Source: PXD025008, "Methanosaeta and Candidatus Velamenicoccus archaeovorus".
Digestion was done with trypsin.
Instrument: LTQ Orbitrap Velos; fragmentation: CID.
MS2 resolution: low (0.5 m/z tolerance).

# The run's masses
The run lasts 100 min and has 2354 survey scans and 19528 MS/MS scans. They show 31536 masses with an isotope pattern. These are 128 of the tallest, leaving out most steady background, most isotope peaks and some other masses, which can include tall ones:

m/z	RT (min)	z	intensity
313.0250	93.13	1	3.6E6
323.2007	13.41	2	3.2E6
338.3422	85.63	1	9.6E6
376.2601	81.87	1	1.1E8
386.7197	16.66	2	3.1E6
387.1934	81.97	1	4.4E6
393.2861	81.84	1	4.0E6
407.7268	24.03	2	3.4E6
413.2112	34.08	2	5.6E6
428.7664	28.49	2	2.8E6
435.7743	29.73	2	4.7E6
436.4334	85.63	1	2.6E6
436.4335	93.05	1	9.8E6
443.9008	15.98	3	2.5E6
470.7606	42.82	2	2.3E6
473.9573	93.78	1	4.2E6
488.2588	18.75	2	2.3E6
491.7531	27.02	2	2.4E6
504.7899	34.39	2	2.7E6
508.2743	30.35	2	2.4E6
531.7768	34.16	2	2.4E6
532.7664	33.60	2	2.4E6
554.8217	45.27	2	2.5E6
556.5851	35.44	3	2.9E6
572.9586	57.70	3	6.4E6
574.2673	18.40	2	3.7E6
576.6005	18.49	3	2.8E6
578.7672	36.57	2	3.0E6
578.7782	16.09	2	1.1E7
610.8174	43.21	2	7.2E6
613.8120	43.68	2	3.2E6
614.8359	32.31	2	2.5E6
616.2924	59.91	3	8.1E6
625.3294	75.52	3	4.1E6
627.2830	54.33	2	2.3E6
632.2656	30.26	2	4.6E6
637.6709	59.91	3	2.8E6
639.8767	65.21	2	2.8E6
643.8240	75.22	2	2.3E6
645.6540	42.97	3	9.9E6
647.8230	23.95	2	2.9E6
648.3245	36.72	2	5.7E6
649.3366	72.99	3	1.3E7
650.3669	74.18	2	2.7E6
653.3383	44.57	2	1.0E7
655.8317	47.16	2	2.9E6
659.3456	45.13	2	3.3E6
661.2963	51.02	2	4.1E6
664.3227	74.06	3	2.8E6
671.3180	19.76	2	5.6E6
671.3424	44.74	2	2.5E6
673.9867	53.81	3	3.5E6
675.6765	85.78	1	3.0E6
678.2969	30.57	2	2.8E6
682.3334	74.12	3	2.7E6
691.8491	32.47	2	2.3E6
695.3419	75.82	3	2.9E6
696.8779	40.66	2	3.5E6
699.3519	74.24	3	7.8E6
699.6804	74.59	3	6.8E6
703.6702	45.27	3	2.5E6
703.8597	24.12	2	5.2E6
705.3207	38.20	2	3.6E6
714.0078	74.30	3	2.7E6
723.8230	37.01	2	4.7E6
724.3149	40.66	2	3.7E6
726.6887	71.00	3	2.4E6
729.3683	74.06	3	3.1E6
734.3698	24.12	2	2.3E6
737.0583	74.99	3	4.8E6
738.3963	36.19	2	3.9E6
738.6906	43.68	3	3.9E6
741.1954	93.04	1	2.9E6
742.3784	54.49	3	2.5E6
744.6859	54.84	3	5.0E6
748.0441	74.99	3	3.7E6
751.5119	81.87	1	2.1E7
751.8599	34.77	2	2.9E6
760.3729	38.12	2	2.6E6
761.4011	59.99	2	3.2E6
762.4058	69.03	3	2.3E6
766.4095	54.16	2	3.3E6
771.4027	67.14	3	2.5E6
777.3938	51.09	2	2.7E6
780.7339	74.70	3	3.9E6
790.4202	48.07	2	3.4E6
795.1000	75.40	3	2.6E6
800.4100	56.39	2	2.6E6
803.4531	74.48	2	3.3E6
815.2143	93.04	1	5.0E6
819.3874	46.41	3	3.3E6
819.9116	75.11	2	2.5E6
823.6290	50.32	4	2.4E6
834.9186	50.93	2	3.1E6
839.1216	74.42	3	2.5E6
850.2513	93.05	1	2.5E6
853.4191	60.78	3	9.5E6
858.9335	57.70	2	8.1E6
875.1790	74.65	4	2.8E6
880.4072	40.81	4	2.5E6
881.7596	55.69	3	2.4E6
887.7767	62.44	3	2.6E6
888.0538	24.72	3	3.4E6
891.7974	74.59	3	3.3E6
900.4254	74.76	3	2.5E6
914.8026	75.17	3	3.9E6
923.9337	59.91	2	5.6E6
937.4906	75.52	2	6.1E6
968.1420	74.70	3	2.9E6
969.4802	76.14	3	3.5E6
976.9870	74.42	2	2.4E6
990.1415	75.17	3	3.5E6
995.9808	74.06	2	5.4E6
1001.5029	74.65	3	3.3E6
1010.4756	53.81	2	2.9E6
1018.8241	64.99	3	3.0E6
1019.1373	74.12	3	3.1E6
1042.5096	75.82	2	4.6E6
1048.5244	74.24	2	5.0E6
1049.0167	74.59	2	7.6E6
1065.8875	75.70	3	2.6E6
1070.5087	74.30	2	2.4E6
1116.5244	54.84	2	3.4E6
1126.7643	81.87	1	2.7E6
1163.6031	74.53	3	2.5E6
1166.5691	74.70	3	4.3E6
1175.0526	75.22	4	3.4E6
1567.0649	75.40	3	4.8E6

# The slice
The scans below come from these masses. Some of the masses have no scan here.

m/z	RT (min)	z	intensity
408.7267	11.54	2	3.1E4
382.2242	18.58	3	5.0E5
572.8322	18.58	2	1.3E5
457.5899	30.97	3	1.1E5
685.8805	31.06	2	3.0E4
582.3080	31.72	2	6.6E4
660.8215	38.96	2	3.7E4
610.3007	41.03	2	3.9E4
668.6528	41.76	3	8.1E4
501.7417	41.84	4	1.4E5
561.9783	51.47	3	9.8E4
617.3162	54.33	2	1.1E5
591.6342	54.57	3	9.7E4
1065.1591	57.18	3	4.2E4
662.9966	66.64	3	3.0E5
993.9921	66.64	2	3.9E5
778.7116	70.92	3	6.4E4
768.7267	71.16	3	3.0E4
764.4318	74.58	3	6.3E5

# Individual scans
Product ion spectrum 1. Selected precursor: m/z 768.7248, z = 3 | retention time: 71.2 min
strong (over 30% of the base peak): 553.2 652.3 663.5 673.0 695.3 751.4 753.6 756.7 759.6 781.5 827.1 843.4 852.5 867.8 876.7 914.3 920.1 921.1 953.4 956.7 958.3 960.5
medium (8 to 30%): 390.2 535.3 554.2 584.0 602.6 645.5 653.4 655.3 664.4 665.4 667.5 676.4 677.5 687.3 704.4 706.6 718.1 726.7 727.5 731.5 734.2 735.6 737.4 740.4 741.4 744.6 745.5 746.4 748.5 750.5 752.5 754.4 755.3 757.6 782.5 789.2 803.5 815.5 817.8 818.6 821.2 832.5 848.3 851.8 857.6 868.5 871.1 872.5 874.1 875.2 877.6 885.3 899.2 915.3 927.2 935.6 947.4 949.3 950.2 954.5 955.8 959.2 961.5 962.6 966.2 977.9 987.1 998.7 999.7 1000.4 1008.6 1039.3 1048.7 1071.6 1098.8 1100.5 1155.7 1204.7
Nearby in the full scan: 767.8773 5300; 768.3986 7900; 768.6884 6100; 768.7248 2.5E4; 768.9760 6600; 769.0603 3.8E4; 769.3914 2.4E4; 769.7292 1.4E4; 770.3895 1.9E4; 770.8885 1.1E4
Peak identities:
390.2,y3
553.2,y4
652.3,y5
781.5,y6
852.5,y7
953.4,y8
1100.5,y9
673.0,y11^2
832.5,b7
960.5,b8
1204.7,b10
676.4,b11^2
827.1,b14^2
876.7,b15^2
958.3,b16^2
1008.6,b17^2
535.3,y4-18
753.6,b13-18^2
554.2,y4 iso1
653.4,y5 iso1
782.5,y6 iso1
954.5,y8 iso1
961.5,b8 iso1
Shortlist: {"KLDNFLTQPFFTAEVYTNR": "99%"}

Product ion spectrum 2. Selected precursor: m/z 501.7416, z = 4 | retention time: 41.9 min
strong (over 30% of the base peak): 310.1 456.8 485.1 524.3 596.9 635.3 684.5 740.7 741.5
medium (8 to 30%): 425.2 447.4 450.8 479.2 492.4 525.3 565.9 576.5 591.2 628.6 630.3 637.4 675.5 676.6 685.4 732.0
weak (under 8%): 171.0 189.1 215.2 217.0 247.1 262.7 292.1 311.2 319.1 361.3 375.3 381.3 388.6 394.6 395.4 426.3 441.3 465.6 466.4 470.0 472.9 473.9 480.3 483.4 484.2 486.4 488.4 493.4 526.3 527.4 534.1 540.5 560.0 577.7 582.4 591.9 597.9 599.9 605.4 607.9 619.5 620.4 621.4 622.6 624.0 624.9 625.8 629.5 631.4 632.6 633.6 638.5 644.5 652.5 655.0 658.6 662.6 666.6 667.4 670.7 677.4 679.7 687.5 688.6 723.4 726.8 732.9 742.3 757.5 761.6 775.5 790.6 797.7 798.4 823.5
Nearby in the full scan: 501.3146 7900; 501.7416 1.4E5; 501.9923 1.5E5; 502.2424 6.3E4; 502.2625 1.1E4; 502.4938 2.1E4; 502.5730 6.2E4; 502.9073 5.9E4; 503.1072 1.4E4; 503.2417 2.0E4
Peak identities:
310.1,y2
425.2,y3
524.3,y4
637.4,y5
823.5,y6
596.9,y15^3
635.3,y16^3
217.0,b2
591.2,b11^2
684.5,b12^2
456.8,b12^3
740.7,b13^2
565.9,b15^3
675.5,b12-18^2
732.0,b13-18^2
426.3,y3 iso1
525.3,y4 iso1
638.5,y5 iso1
Shortlist: {"TDGLNKEGHNDWLVDYK": "99%"}

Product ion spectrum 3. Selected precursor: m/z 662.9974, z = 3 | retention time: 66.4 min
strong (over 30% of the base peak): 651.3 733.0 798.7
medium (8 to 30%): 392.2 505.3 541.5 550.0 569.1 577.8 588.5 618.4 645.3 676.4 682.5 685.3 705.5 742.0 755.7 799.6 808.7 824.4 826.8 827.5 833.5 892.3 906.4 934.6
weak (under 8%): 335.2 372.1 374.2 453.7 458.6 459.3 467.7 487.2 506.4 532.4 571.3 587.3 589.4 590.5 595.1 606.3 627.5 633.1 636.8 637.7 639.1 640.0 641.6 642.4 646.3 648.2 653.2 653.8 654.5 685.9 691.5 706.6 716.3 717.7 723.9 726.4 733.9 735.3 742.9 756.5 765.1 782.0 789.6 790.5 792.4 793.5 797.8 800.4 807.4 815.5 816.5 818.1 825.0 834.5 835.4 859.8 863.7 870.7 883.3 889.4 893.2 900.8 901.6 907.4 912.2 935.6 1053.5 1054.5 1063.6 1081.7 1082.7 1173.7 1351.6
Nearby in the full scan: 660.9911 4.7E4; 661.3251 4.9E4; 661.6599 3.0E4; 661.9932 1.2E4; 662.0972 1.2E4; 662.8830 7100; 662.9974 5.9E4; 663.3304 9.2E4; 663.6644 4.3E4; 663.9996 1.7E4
Peak identities:
335.2,y3
392.2,y4
505.3,y5
618.4,y6
705.5,y7
833.5,y8
934.6,y9
1081.7,y10
541.5,y10^2
691.5,y13^2
808.7,y15^2
372.1,b4
606.3,b6
807.4,b8
906.4,b9
453.7,b9^2
1053.5,b10
577.8,b11^2
685.3,b13^2
742.0,b14^2
798.7,b15^2
826.8,b16^2
374.2,y4-18
815.5,y8-18
682.5,y13-18^2
1351.6,b13-18
676.4,b13-18^2
733.0,b14-18^2
506.4,y5 iso1
706.6,y7 iso1
834.5,y8 iso1
907.4,b9 iso1
935.6,y9 iso1
1054.5,b10 iso1
1082.7,y10 iso1
Shortlist: {"GEGQSFSNVFTQSLLGSTK": "99%"}

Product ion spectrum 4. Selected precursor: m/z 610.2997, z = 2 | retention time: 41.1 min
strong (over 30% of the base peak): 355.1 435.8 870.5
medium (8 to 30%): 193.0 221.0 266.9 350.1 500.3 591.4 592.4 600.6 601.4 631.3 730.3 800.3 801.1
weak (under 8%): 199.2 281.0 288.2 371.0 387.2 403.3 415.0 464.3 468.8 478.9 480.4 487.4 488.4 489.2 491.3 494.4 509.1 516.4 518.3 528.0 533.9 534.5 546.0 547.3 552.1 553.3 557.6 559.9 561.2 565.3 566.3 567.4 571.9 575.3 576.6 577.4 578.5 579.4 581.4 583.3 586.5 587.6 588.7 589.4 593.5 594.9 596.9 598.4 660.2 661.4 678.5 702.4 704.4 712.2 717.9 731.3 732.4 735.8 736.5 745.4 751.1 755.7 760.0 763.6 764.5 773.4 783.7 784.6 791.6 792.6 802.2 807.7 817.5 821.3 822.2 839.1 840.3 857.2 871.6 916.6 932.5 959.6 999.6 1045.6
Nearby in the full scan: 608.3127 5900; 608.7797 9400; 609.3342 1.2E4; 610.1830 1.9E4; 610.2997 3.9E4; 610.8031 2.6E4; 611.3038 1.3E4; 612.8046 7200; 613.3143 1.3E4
Peak identities:
288.2,y2
403.3,y3
516.4,y4
631.3,y5
702.4,y6
773.4,y7
870.5,y8
435.8,y8^2
221.0,b2
350.1,b3
518.3,b5
589.4,b6
704.4,b7
932.5,b9
1045.6,b10
800.3,b8-17
193.0,a2
561.2,a6
500.3,y9^2 or b5-18
601.4,precursor-18^2
871.6,y8 iso1
Shortlist: {"GYEPAADLDIR": "99%"}

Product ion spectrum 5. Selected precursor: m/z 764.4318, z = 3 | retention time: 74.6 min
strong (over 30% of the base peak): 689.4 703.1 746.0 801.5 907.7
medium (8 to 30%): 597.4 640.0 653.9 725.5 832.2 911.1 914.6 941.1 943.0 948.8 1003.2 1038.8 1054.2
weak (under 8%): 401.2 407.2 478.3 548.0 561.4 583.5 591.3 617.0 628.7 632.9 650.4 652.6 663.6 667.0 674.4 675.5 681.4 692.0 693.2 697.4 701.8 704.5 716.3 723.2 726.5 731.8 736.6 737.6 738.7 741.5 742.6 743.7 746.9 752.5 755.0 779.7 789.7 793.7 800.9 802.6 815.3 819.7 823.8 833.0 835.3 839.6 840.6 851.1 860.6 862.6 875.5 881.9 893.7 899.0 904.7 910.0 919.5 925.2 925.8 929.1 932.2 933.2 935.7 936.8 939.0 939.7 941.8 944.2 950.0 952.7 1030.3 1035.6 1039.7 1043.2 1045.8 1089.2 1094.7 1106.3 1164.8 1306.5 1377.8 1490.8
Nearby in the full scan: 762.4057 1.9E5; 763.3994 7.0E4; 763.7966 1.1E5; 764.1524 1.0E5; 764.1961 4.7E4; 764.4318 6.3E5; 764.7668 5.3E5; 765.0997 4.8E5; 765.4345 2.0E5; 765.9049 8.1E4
Peak identities:
407.2,y3
478.3,y4
591.3,y5
704.5,y6
801.5,y7
914.6,y8
948.8,y17^2
1054.2,y19^2
703.1,y19^3
1035.6,b10
1164.8,b11
640.0,b12^2
1377.8,b13
689.4,b13^2
1490.8,b14
746.0,b14^2
907.7,b17^2
943.0,b18^2
802.6,y7 iso1
Shortlist: {"AIPLEAFHGVENVIPILAPYK": "99%"}

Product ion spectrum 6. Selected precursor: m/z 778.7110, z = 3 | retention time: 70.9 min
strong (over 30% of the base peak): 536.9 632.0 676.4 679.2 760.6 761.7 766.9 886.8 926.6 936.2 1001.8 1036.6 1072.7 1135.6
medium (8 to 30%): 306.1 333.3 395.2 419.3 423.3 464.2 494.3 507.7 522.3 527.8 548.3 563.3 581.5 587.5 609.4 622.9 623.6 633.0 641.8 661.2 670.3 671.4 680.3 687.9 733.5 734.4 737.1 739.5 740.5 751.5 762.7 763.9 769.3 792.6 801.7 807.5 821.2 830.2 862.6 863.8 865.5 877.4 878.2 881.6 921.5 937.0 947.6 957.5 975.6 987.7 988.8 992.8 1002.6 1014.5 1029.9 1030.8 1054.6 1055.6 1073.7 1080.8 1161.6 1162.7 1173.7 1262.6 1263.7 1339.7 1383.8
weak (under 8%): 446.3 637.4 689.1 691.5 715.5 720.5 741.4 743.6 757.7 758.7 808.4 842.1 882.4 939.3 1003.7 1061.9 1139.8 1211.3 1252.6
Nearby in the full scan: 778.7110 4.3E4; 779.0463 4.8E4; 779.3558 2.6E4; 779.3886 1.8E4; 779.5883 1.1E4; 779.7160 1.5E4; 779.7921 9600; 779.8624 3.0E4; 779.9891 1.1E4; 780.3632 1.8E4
Peak identities:
333.3,y3
464.2,y4
563.3,y5
676.4,y6
733.5,y7
862.6,y8
975.6,y9
1072.7,y10
536.9,y10^2
1173.7,y11
587.5,y11^2
661.2,y12^2
739.5,b7
1014.5,b10
507.7,b10^2
1161.6,b11
581.5,b11^2
1262.6,b12
632.0,b12^2
737.1,b14^2
801.7,b15^2
830.2,b16^2
886.8,b17^2
936.2,b18^2
1001.8,b19^2
1080.8,b21^2
446.3,y4-18
715.5,y7-18
1054.6,y10-18
939.3,b9-18
957.5,b9 or y9-18
1055.6,y10-18 iso1
1073.7,y10 iso1
1162.7,b11 iso1
1263.7,b12 iso1
Shortlist: {"HGQSIDTSMGFTPLEGLVMGTR": "99%"}

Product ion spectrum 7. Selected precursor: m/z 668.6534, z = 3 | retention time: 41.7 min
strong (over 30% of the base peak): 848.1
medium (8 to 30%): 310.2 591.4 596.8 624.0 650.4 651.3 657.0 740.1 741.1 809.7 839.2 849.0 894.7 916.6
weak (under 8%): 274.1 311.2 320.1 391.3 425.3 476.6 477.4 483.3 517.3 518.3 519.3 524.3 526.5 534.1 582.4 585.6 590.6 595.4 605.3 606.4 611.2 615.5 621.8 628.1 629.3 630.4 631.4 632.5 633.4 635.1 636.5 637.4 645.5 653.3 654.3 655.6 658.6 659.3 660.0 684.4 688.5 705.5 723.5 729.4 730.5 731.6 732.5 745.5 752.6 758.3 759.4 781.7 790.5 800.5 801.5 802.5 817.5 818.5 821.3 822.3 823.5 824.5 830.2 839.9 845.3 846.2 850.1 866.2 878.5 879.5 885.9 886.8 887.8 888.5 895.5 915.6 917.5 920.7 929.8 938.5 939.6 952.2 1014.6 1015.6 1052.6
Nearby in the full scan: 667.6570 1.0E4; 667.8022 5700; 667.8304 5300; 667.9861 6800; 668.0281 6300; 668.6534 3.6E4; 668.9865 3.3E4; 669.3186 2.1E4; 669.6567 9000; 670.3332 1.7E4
The same neutral mass as scan 2, in a different charge state and at about the same time. The peaks in common include that scan's b11^2, y2, y4, y5, y6 and y15^3.
Peak identities:
310.2,y2
524.3,y4
637.4,y5
823.5,y6
938.5,y7
624.0,y10^2
809.7,y13^2
894.7,y15^2
596.8,y15^3
274.1,b3
591.4,b11^2
848.1,b15^2
483.3,b5-18
839.2,b15-18^2
824.5,y6 iso1
939.6,y7 iso1
Shortlist: {"TDGLNKEGHNDWLVDYK": "99%"}

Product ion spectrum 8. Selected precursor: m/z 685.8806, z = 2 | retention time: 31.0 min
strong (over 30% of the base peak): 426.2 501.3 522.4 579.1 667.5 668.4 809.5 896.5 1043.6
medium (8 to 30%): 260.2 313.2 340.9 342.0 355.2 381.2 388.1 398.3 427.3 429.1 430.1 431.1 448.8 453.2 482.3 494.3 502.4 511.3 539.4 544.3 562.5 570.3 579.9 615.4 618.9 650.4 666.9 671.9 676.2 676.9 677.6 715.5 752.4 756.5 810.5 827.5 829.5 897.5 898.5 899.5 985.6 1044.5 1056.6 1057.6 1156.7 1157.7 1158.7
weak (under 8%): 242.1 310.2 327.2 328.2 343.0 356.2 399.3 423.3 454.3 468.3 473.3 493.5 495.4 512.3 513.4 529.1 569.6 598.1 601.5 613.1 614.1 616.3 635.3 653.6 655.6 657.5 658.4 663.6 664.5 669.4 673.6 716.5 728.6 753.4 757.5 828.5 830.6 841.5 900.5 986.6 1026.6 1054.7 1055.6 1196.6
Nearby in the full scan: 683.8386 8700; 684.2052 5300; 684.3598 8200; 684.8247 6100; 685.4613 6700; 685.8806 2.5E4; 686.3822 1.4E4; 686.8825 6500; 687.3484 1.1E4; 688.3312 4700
Peak identities:
473.3,y4
615.4,y6
752.4,y7
809.5,y8
896.5,y9
448.8,y9^2
1043.6,y10
522.4,y10^2
1156.7,y11
579.1,y11^2
635.3,y12^2
562.5,b5
756.5,b7
827.5,b8
898.5,b9
1026.6,b10
1196.6,b12
327.2,y3-18
310.2,b3-18
544.3,y5 or b5-18
676.9,precursor-18^2
616.3,y6 iso1
753.4,y7 iso1
810.5,y8 iso1
828.5,b8 iso1
897.5,y9 iso1
899.5,b9 iso1
1044.5,y10 iso1
Shortlist: {"TLIFSGHAAQAVR": "99%"}

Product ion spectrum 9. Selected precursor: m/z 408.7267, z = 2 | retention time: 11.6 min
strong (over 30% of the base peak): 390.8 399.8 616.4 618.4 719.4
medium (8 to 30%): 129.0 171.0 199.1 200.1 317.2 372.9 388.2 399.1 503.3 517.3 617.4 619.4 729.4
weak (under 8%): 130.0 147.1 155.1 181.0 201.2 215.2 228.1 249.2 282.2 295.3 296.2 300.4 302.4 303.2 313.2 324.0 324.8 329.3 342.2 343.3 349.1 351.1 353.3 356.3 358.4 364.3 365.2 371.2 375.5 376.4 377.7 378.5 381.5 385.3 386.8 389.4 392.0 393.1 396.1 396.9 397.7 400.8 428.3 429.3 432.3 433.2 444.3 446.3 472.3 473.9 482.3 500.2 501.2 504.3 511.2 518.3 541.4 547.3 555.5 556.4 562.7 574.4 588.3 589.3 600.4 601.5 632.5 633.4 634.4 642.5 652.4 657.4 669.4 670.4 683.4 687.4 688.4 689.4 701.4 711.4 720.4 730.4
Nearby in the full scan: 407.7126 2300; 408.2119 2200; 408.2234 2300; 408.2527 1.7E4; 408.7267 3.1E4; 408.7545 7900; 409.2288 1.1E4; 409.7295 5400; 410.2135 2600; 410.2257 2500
Peak identities:
147.1,y1
317.2,y3
388.2,y4
517.3,y5
616.4,y6
129.0,y1-18
669.4,y7-18
282.2,b3-18
652.4,b7-18
399.8,precursor-18^2
389.4,y4 iso1
518.3,y5 iso1
617.4,y6 iso1
Shortlist: {"EAVEAAVK": "75%"}

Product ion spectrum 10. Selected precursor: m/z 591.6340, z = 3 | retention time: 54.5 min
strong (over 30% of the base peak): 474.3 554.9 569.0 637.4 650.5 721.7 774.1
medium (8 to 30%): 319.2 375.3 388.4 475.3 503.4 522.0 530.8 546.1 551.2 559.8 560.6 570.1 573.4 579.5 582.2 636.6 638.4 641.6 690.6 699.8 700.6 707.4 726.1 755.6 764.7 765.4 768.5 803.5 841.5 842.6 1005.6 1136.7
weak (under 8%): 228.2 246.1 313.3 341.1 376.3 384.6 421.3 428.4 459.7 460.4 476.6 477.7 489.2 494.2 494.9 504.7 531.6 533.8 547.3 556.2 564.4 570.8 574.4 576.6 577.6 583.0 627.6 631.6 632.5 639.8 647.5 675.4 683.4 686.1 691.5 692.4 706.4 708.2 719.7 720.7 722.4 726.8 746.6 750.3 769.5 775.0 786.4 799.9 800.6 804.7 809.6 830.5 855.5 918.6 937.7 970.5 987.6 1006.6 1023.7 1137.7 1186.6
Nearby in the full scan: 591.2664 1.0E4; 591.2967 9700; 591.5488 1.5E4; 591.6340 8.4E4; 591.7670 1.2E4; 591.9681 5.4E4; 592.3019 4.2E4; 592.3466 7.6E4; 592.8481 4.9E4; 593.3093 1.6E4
Peak identities:
375.3,y3
474.3,y4
637.4,y5
319.2,y5^2
768.5,y6
855.5,y7
428.4,y7^2
970.5,y8
774.1,y13^2
830.5,y14^2
803.5,b7
918.6,b8
1005.6,b9
503.4,b9^2
1136.7,b10
569.0,b10^2
650.5,b11^2
699.8,b12^2
764.7,b13^2
228.2,y2-18
559.8,b10-18^2
641.6,b11-18^2
755.6,b13-18^2
376.3,y3 iso1
475.3,y4 iso1
638.4,y5 iso1
769.5,y6 iso1
804.7,b7 iso1
1006.6,b9 iso1
1137.7,b10 iso1
Shortlist: {"LLGKDYIDSMYVEAR": "99%"}

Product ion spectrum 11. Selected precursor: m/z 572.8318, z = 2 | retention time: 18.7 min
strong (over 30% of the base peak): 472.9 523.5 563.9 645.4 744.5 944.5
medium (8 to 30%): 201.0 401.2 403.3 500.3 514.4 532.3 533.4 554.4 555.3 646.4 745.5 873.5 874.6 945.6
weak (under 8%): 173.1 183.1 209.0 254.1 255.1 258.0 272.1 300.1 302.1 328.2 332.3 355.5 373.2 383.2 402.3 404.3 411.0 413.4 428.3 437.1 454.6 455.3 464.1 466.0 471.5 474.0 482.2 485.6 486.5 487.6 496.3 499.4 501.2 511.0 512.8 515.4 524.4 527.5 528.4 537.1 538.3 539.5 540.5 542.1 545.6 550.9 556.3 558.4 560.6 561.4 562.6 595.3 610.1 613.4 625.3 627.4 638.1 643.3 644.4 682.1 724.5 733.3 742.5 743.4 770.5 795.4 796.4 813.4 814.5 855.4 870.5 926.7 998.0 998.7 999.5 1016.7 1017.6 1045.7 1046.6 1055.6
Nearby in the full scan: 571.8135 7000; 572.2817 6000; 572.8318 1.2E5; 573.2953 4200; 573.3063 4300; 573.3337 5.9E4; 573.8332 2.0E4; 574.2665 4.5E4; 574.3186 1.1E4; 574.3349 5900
Peak identities:
332.3,y3
403.3,y4
532.3,y5
645.4,y6
744.5,y7
873.5,y8
944.5,y9
472.9,y9^2
1045.7,y10
523.5,y10^2
201.0,b2
401.2,b4
500.3,b5
613.4,b6
742.5,b7
813.4,b8
870.5,b9
998.7,b10
627.4,y6-18
183.1,b2-18
254.1,b3-18
383.2,b4-18
482.2,b5-18
724.5,b7-18
173.1,a2
373.2,a4
514.4,y5-18 or y10-18^2
563.9,precursor-18^2
402.3,b4 iso1
404.3,y4 iso1
501.2,b5 iso1
533.4,y5 iso1
646.4,y6 iso1
743.4,b7 iso1
745.5,y7 iso1
874.6,y8 iso1
945.6,y9 iso1
999.5,b10 iso1
1046.6,y10 iso1
Shortlist: {"VTAEVIEAGKK": "99%"}

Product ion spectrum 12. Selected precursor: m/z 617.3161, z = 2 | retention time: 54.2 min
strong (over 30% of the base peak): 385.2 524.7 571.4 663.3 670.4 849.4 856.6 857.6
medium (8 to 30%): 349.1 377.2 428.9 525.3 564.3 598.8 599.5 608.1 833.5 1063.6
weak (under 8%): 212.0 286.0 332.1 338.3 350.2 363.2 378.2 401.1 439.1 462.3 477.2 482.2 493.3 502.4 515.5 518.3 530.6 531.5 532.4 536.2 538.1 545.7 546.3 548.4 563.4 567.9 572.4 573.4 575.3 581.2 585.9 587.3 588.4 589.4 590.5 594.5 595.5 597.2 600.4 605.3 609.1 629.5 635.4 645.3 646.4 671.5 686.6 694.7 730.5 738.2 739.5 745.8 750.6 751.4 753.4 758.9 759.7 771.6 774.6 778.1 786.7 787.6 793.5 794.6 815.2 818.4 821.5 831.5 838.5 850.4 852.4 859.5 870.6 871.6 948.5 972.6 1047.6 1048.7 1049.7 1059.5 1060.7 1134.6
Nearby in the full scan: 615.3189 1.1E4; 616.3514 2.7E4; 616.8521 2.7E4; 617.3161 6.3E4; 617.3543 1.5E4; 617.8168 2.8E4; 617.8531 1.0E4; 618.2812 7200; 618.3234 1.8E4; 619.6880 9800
Peak identities:
385.2,y3
571.4,y4
670.4,y5
833.5,y6
948.5,y7
1063.6,y8
1134.6,y9
401.1,b4
564.3,b5
663.3,b6
849.4,b7
1059.5,b9
831.5,b7-18
608.1,precursor-18^2
572.4,y4 iso1
671.5,y5 iso1
850.4,b7 iso1
1060.7,b9 iso1
Shortlist: {"VADDYVWPIR": "99%"}

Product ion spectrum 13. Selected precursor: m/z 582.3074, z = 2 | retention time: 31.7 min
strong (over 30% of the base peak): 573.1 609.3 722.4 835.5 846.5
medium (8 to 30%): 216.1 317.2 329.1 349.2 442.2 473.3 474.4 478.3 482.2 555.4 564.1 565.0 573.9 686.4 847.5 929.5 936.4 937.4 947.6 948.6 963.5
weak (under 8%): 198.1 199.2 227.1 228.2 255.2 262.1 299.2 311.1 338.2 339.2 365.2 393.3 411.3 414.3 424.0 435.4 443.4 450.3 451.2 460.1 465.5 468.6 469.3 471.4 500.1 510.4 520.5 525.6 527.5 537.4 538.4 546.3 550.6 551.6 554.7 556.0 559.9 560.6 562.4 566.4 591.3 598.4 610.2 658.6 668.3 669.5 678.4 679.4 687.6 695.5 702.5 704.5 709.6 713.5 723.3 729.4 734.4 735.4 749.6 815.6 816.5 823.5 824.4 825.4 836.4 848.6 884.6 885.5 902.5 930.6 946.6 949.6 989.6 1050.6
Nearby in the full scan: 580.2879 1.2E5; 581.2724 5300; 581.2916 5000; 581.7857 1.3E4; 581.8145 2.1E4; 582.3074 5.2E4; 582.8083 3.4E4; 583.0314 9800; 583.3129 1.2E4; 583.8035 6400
Peak identities:
262.1,y2
349.2,y3
478.3,y4
609.3,y5
722.4,y6
835.5,y7
963.5,y8
482.2,y8^2
1050.6,y9
329.1,b3
442.2,b4
555.4,b5
686.4,b6
815.6,b7
902.5,b8
460.1,y4-18
473.3,y8-18^2
311.1,b3-18
537.4,b5-18
668.3,b6-18
414.3,a4
573.1,precursor-18^2
443.4,b4 iso1
610.2,y5 iso1
669.5,b6-18 iso1
723.3,y6 iso1
816.5,b7 iso1
836.4,y7 iso1
Shortlist: {"ISQIIMESSR": "99%"}

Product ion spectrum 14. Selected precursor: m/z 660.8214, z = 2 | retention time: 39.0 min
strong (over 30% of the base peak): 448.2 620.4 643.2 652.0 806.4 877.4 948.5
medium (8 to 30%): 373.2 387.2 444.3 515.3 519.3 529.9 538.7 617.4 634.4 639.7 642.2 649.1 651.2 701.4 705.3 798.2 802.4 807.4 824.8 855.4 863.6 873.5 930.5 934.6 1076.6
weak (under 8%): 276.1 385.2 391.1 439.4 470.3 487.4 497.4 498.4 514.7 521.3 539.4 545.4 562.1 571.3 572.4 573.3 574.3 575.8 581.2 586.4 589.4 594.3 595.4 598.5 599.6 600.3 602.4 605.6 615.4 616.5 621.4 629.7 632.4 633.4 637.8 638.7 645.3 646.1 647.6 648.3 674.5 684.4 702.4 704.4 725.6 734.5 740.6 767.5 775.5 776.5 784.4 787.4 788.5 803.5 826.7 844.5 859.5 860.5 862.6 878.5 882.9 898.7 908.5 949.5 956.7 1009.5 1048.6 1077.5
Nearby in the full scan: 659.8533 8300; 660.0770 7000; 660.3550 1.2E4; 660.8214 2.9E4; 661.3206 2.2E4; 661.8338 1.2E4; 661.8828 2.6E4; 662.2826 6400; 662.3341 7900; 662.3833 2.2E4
Peak identities:
448.2,y4
519.3,y5
620.4,y6
806.4,y7
877.4,y8
948.5,y9
1076.6,y10
444.3,b4
515.3,b5
701.4,b6
802.4,b7
873.5,b8
930.5,b9
602.4,y6-18
788.5,y7-18
859.5,y8-18
529.9,y10-18^2
497.4,b5-18
684.4,b6-17
784.4,b7-18
855.4,b8-18
487.4,a5
373.2,b3 or y3-18
652.0,precursor-18^2
621.4,y6 iso1
702.4,b6 iso1
803.5,b7 iso1
807.4,y7 iso1
878.5,y8 iso1
949.5,y9 iso1
1077.5,y10 iso1
Shortlist: {"MLQAAWTAGTDR": "99%"}

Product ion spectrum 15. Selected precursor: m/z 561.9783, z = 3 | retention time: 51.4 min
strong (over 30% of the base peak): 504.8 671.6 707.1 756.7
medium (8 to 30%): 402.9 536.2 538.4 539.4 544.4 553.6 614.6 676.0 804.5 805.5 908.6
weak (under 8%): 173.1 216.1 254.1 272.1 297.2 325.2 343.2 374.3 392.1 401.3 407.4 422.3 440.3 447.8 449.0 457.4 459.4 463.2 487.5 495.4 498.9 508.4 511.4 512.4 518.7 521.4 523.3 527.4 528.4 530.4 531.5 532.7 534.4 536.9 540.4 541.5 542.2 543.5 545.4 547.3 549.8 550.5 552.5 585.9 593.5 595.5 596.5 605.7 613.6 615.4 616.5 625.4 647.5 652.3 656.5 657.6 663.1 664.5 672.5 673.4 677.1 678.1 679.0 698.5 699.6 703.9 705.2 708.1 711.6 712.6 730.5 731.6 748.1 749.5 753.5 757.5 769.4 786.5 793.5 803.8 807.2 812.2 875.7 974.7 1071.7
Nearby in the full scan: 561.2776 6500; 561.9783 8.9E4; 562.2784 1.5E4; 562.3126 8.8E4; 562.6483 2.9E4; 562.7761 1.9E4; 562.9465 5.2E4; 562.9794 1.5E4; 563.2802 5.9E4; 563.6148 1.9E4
Peak identities:
804.5,y6
402.9,y6^2
1071.7,y9
536.2,y9^2
671.6,y12^2
707.1,y13^2
756.7,y14^2
504.8,y14^3
173.1,b2
272.1,b3
343.2,b4
769.4,b15^2
254.1,b3-18
538.4,y15^3 or b6-18
614.6,y11^2 or b13^2
805.5,y6 iso1
Shortlist: {"ATVANVGPGLPHIFYK": "99%"}

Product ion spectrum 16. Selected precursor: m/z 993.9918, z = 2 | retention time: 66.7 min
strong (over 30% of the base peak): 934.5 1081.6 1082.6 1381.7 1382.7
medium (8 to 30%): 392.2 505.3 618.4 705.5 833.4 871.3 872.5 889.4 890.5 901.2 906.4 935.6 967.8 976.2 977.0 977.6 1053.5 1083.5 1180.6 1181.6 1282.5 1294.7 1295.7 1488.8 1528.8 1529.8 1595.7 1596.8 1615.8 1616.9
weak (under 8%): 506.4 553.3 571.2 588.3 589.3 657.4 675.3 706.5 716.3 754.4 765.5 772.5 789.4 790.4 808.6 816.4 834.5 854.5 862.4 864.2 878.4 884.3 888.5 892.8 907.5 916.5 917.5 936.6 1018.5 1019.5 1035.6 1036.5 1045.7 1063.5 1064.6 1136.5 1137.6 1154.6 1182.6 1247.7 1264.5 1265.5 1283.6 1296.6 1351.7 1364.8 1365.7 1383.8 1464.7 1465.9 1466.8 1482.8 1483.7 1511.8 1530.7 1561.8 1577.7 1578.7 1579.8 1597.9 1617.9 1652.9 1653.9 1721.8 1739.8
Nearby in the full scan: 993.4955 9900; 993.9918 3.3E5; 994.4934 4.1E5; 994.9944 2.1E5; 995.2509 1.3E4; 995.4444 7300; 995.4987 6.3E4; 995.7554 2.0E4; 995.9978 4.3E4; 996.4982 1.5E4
The same neutral mass as scan 3, in a different charge state and at about the same time. Recurring here: that scan's b10, y4, y5, y6, y7, y8, y9 and y10.
Peak identities:
392.2,y4
505.3,y5
618.4,y6
705.5,y7
833.4,y8
934.5,y9
1081.6,y10
1180.6,y11
1294.7,y12
1381.7,y13
1528.8,y14
1615.8,y15
901.2,y17^2
906.4,b9
1053.5,b10
1154.6,b11
1282.5,b12
1595.7,b15
1652.9,b16
1739.8,b17
816.4,y8-17
916.5,y9-18
917.5,y9-17
1063.5,y10-18
1511.8,y14-17
588.3,b6-18
675.3,b7-18
789.4,b8-18
790.4,b8-17
888.5,b9-18
889.4,b9-17
1036.5,b10-17
1136.5,b11-18
1264.5,b12-18
1351.7,b13-18
1464.7,b14-18
1577.7,b15-18
1578.7,b15-17
1721.8,b17-18
878.4,a9
506.4,y5 iso1
706.5,y7 iso1
834.5,y8 iso1
890.5,b9-17 iso1
907.5,b9 iso1
935.6,y9 iso1
1082.6,y10 iso1
1181.6,y11 iso1
1283.6,b12 iso1
1295.7,y12 iso1
1382.7,y13 iso1
1529.8,y14 iso1
1579.8,b15-17 iso1
1596.8,b15 iso1
1616.9,y15 iso1
1653.9,b16 iso1
Shortlist: {"GEGQSFSNVFTQSLLGSTK": "99%"}

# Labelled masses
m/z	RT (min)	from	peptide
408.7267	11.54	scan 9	EAVEAAVK (uncertain)
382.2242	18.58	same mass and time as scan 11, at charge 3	VTAEVIEAGKK
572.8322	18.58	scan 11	VTAEVIEAGKK
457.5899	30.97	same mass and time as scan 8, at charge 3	TLIFSGHAAQAVR
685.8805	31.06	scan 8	TLIFSGHAAQAVR
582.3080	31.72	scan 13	ISQIIMESSR
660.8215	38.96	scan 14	MLQAAWTAGTDR
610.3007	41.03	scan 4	GYEPAADLDIR
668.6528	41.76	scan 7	TDGLNKEGHNDWLVDYK
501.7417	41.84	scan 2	TDGLNKEGHNDWLVDYK
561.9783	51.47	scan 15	ATVANVGPGLPHIFYK
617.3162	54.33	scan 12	VADDYVWPIR
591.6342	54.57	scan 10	LLGKDYIDSMYVEAR
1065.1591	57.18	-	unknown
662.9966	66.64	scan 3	GEGQSFSNVFTQSLLGSTK
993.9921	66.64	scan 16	GEGQSFSNVFTQSLLGSTK
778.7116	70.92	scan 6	HGQSIDTSMGFTPLEGLVMGTR
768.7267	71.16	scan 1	KLDNFLTQPFFTAEVYTNR
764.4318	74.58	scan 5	AIPLEAFHGVENVIPILAPYK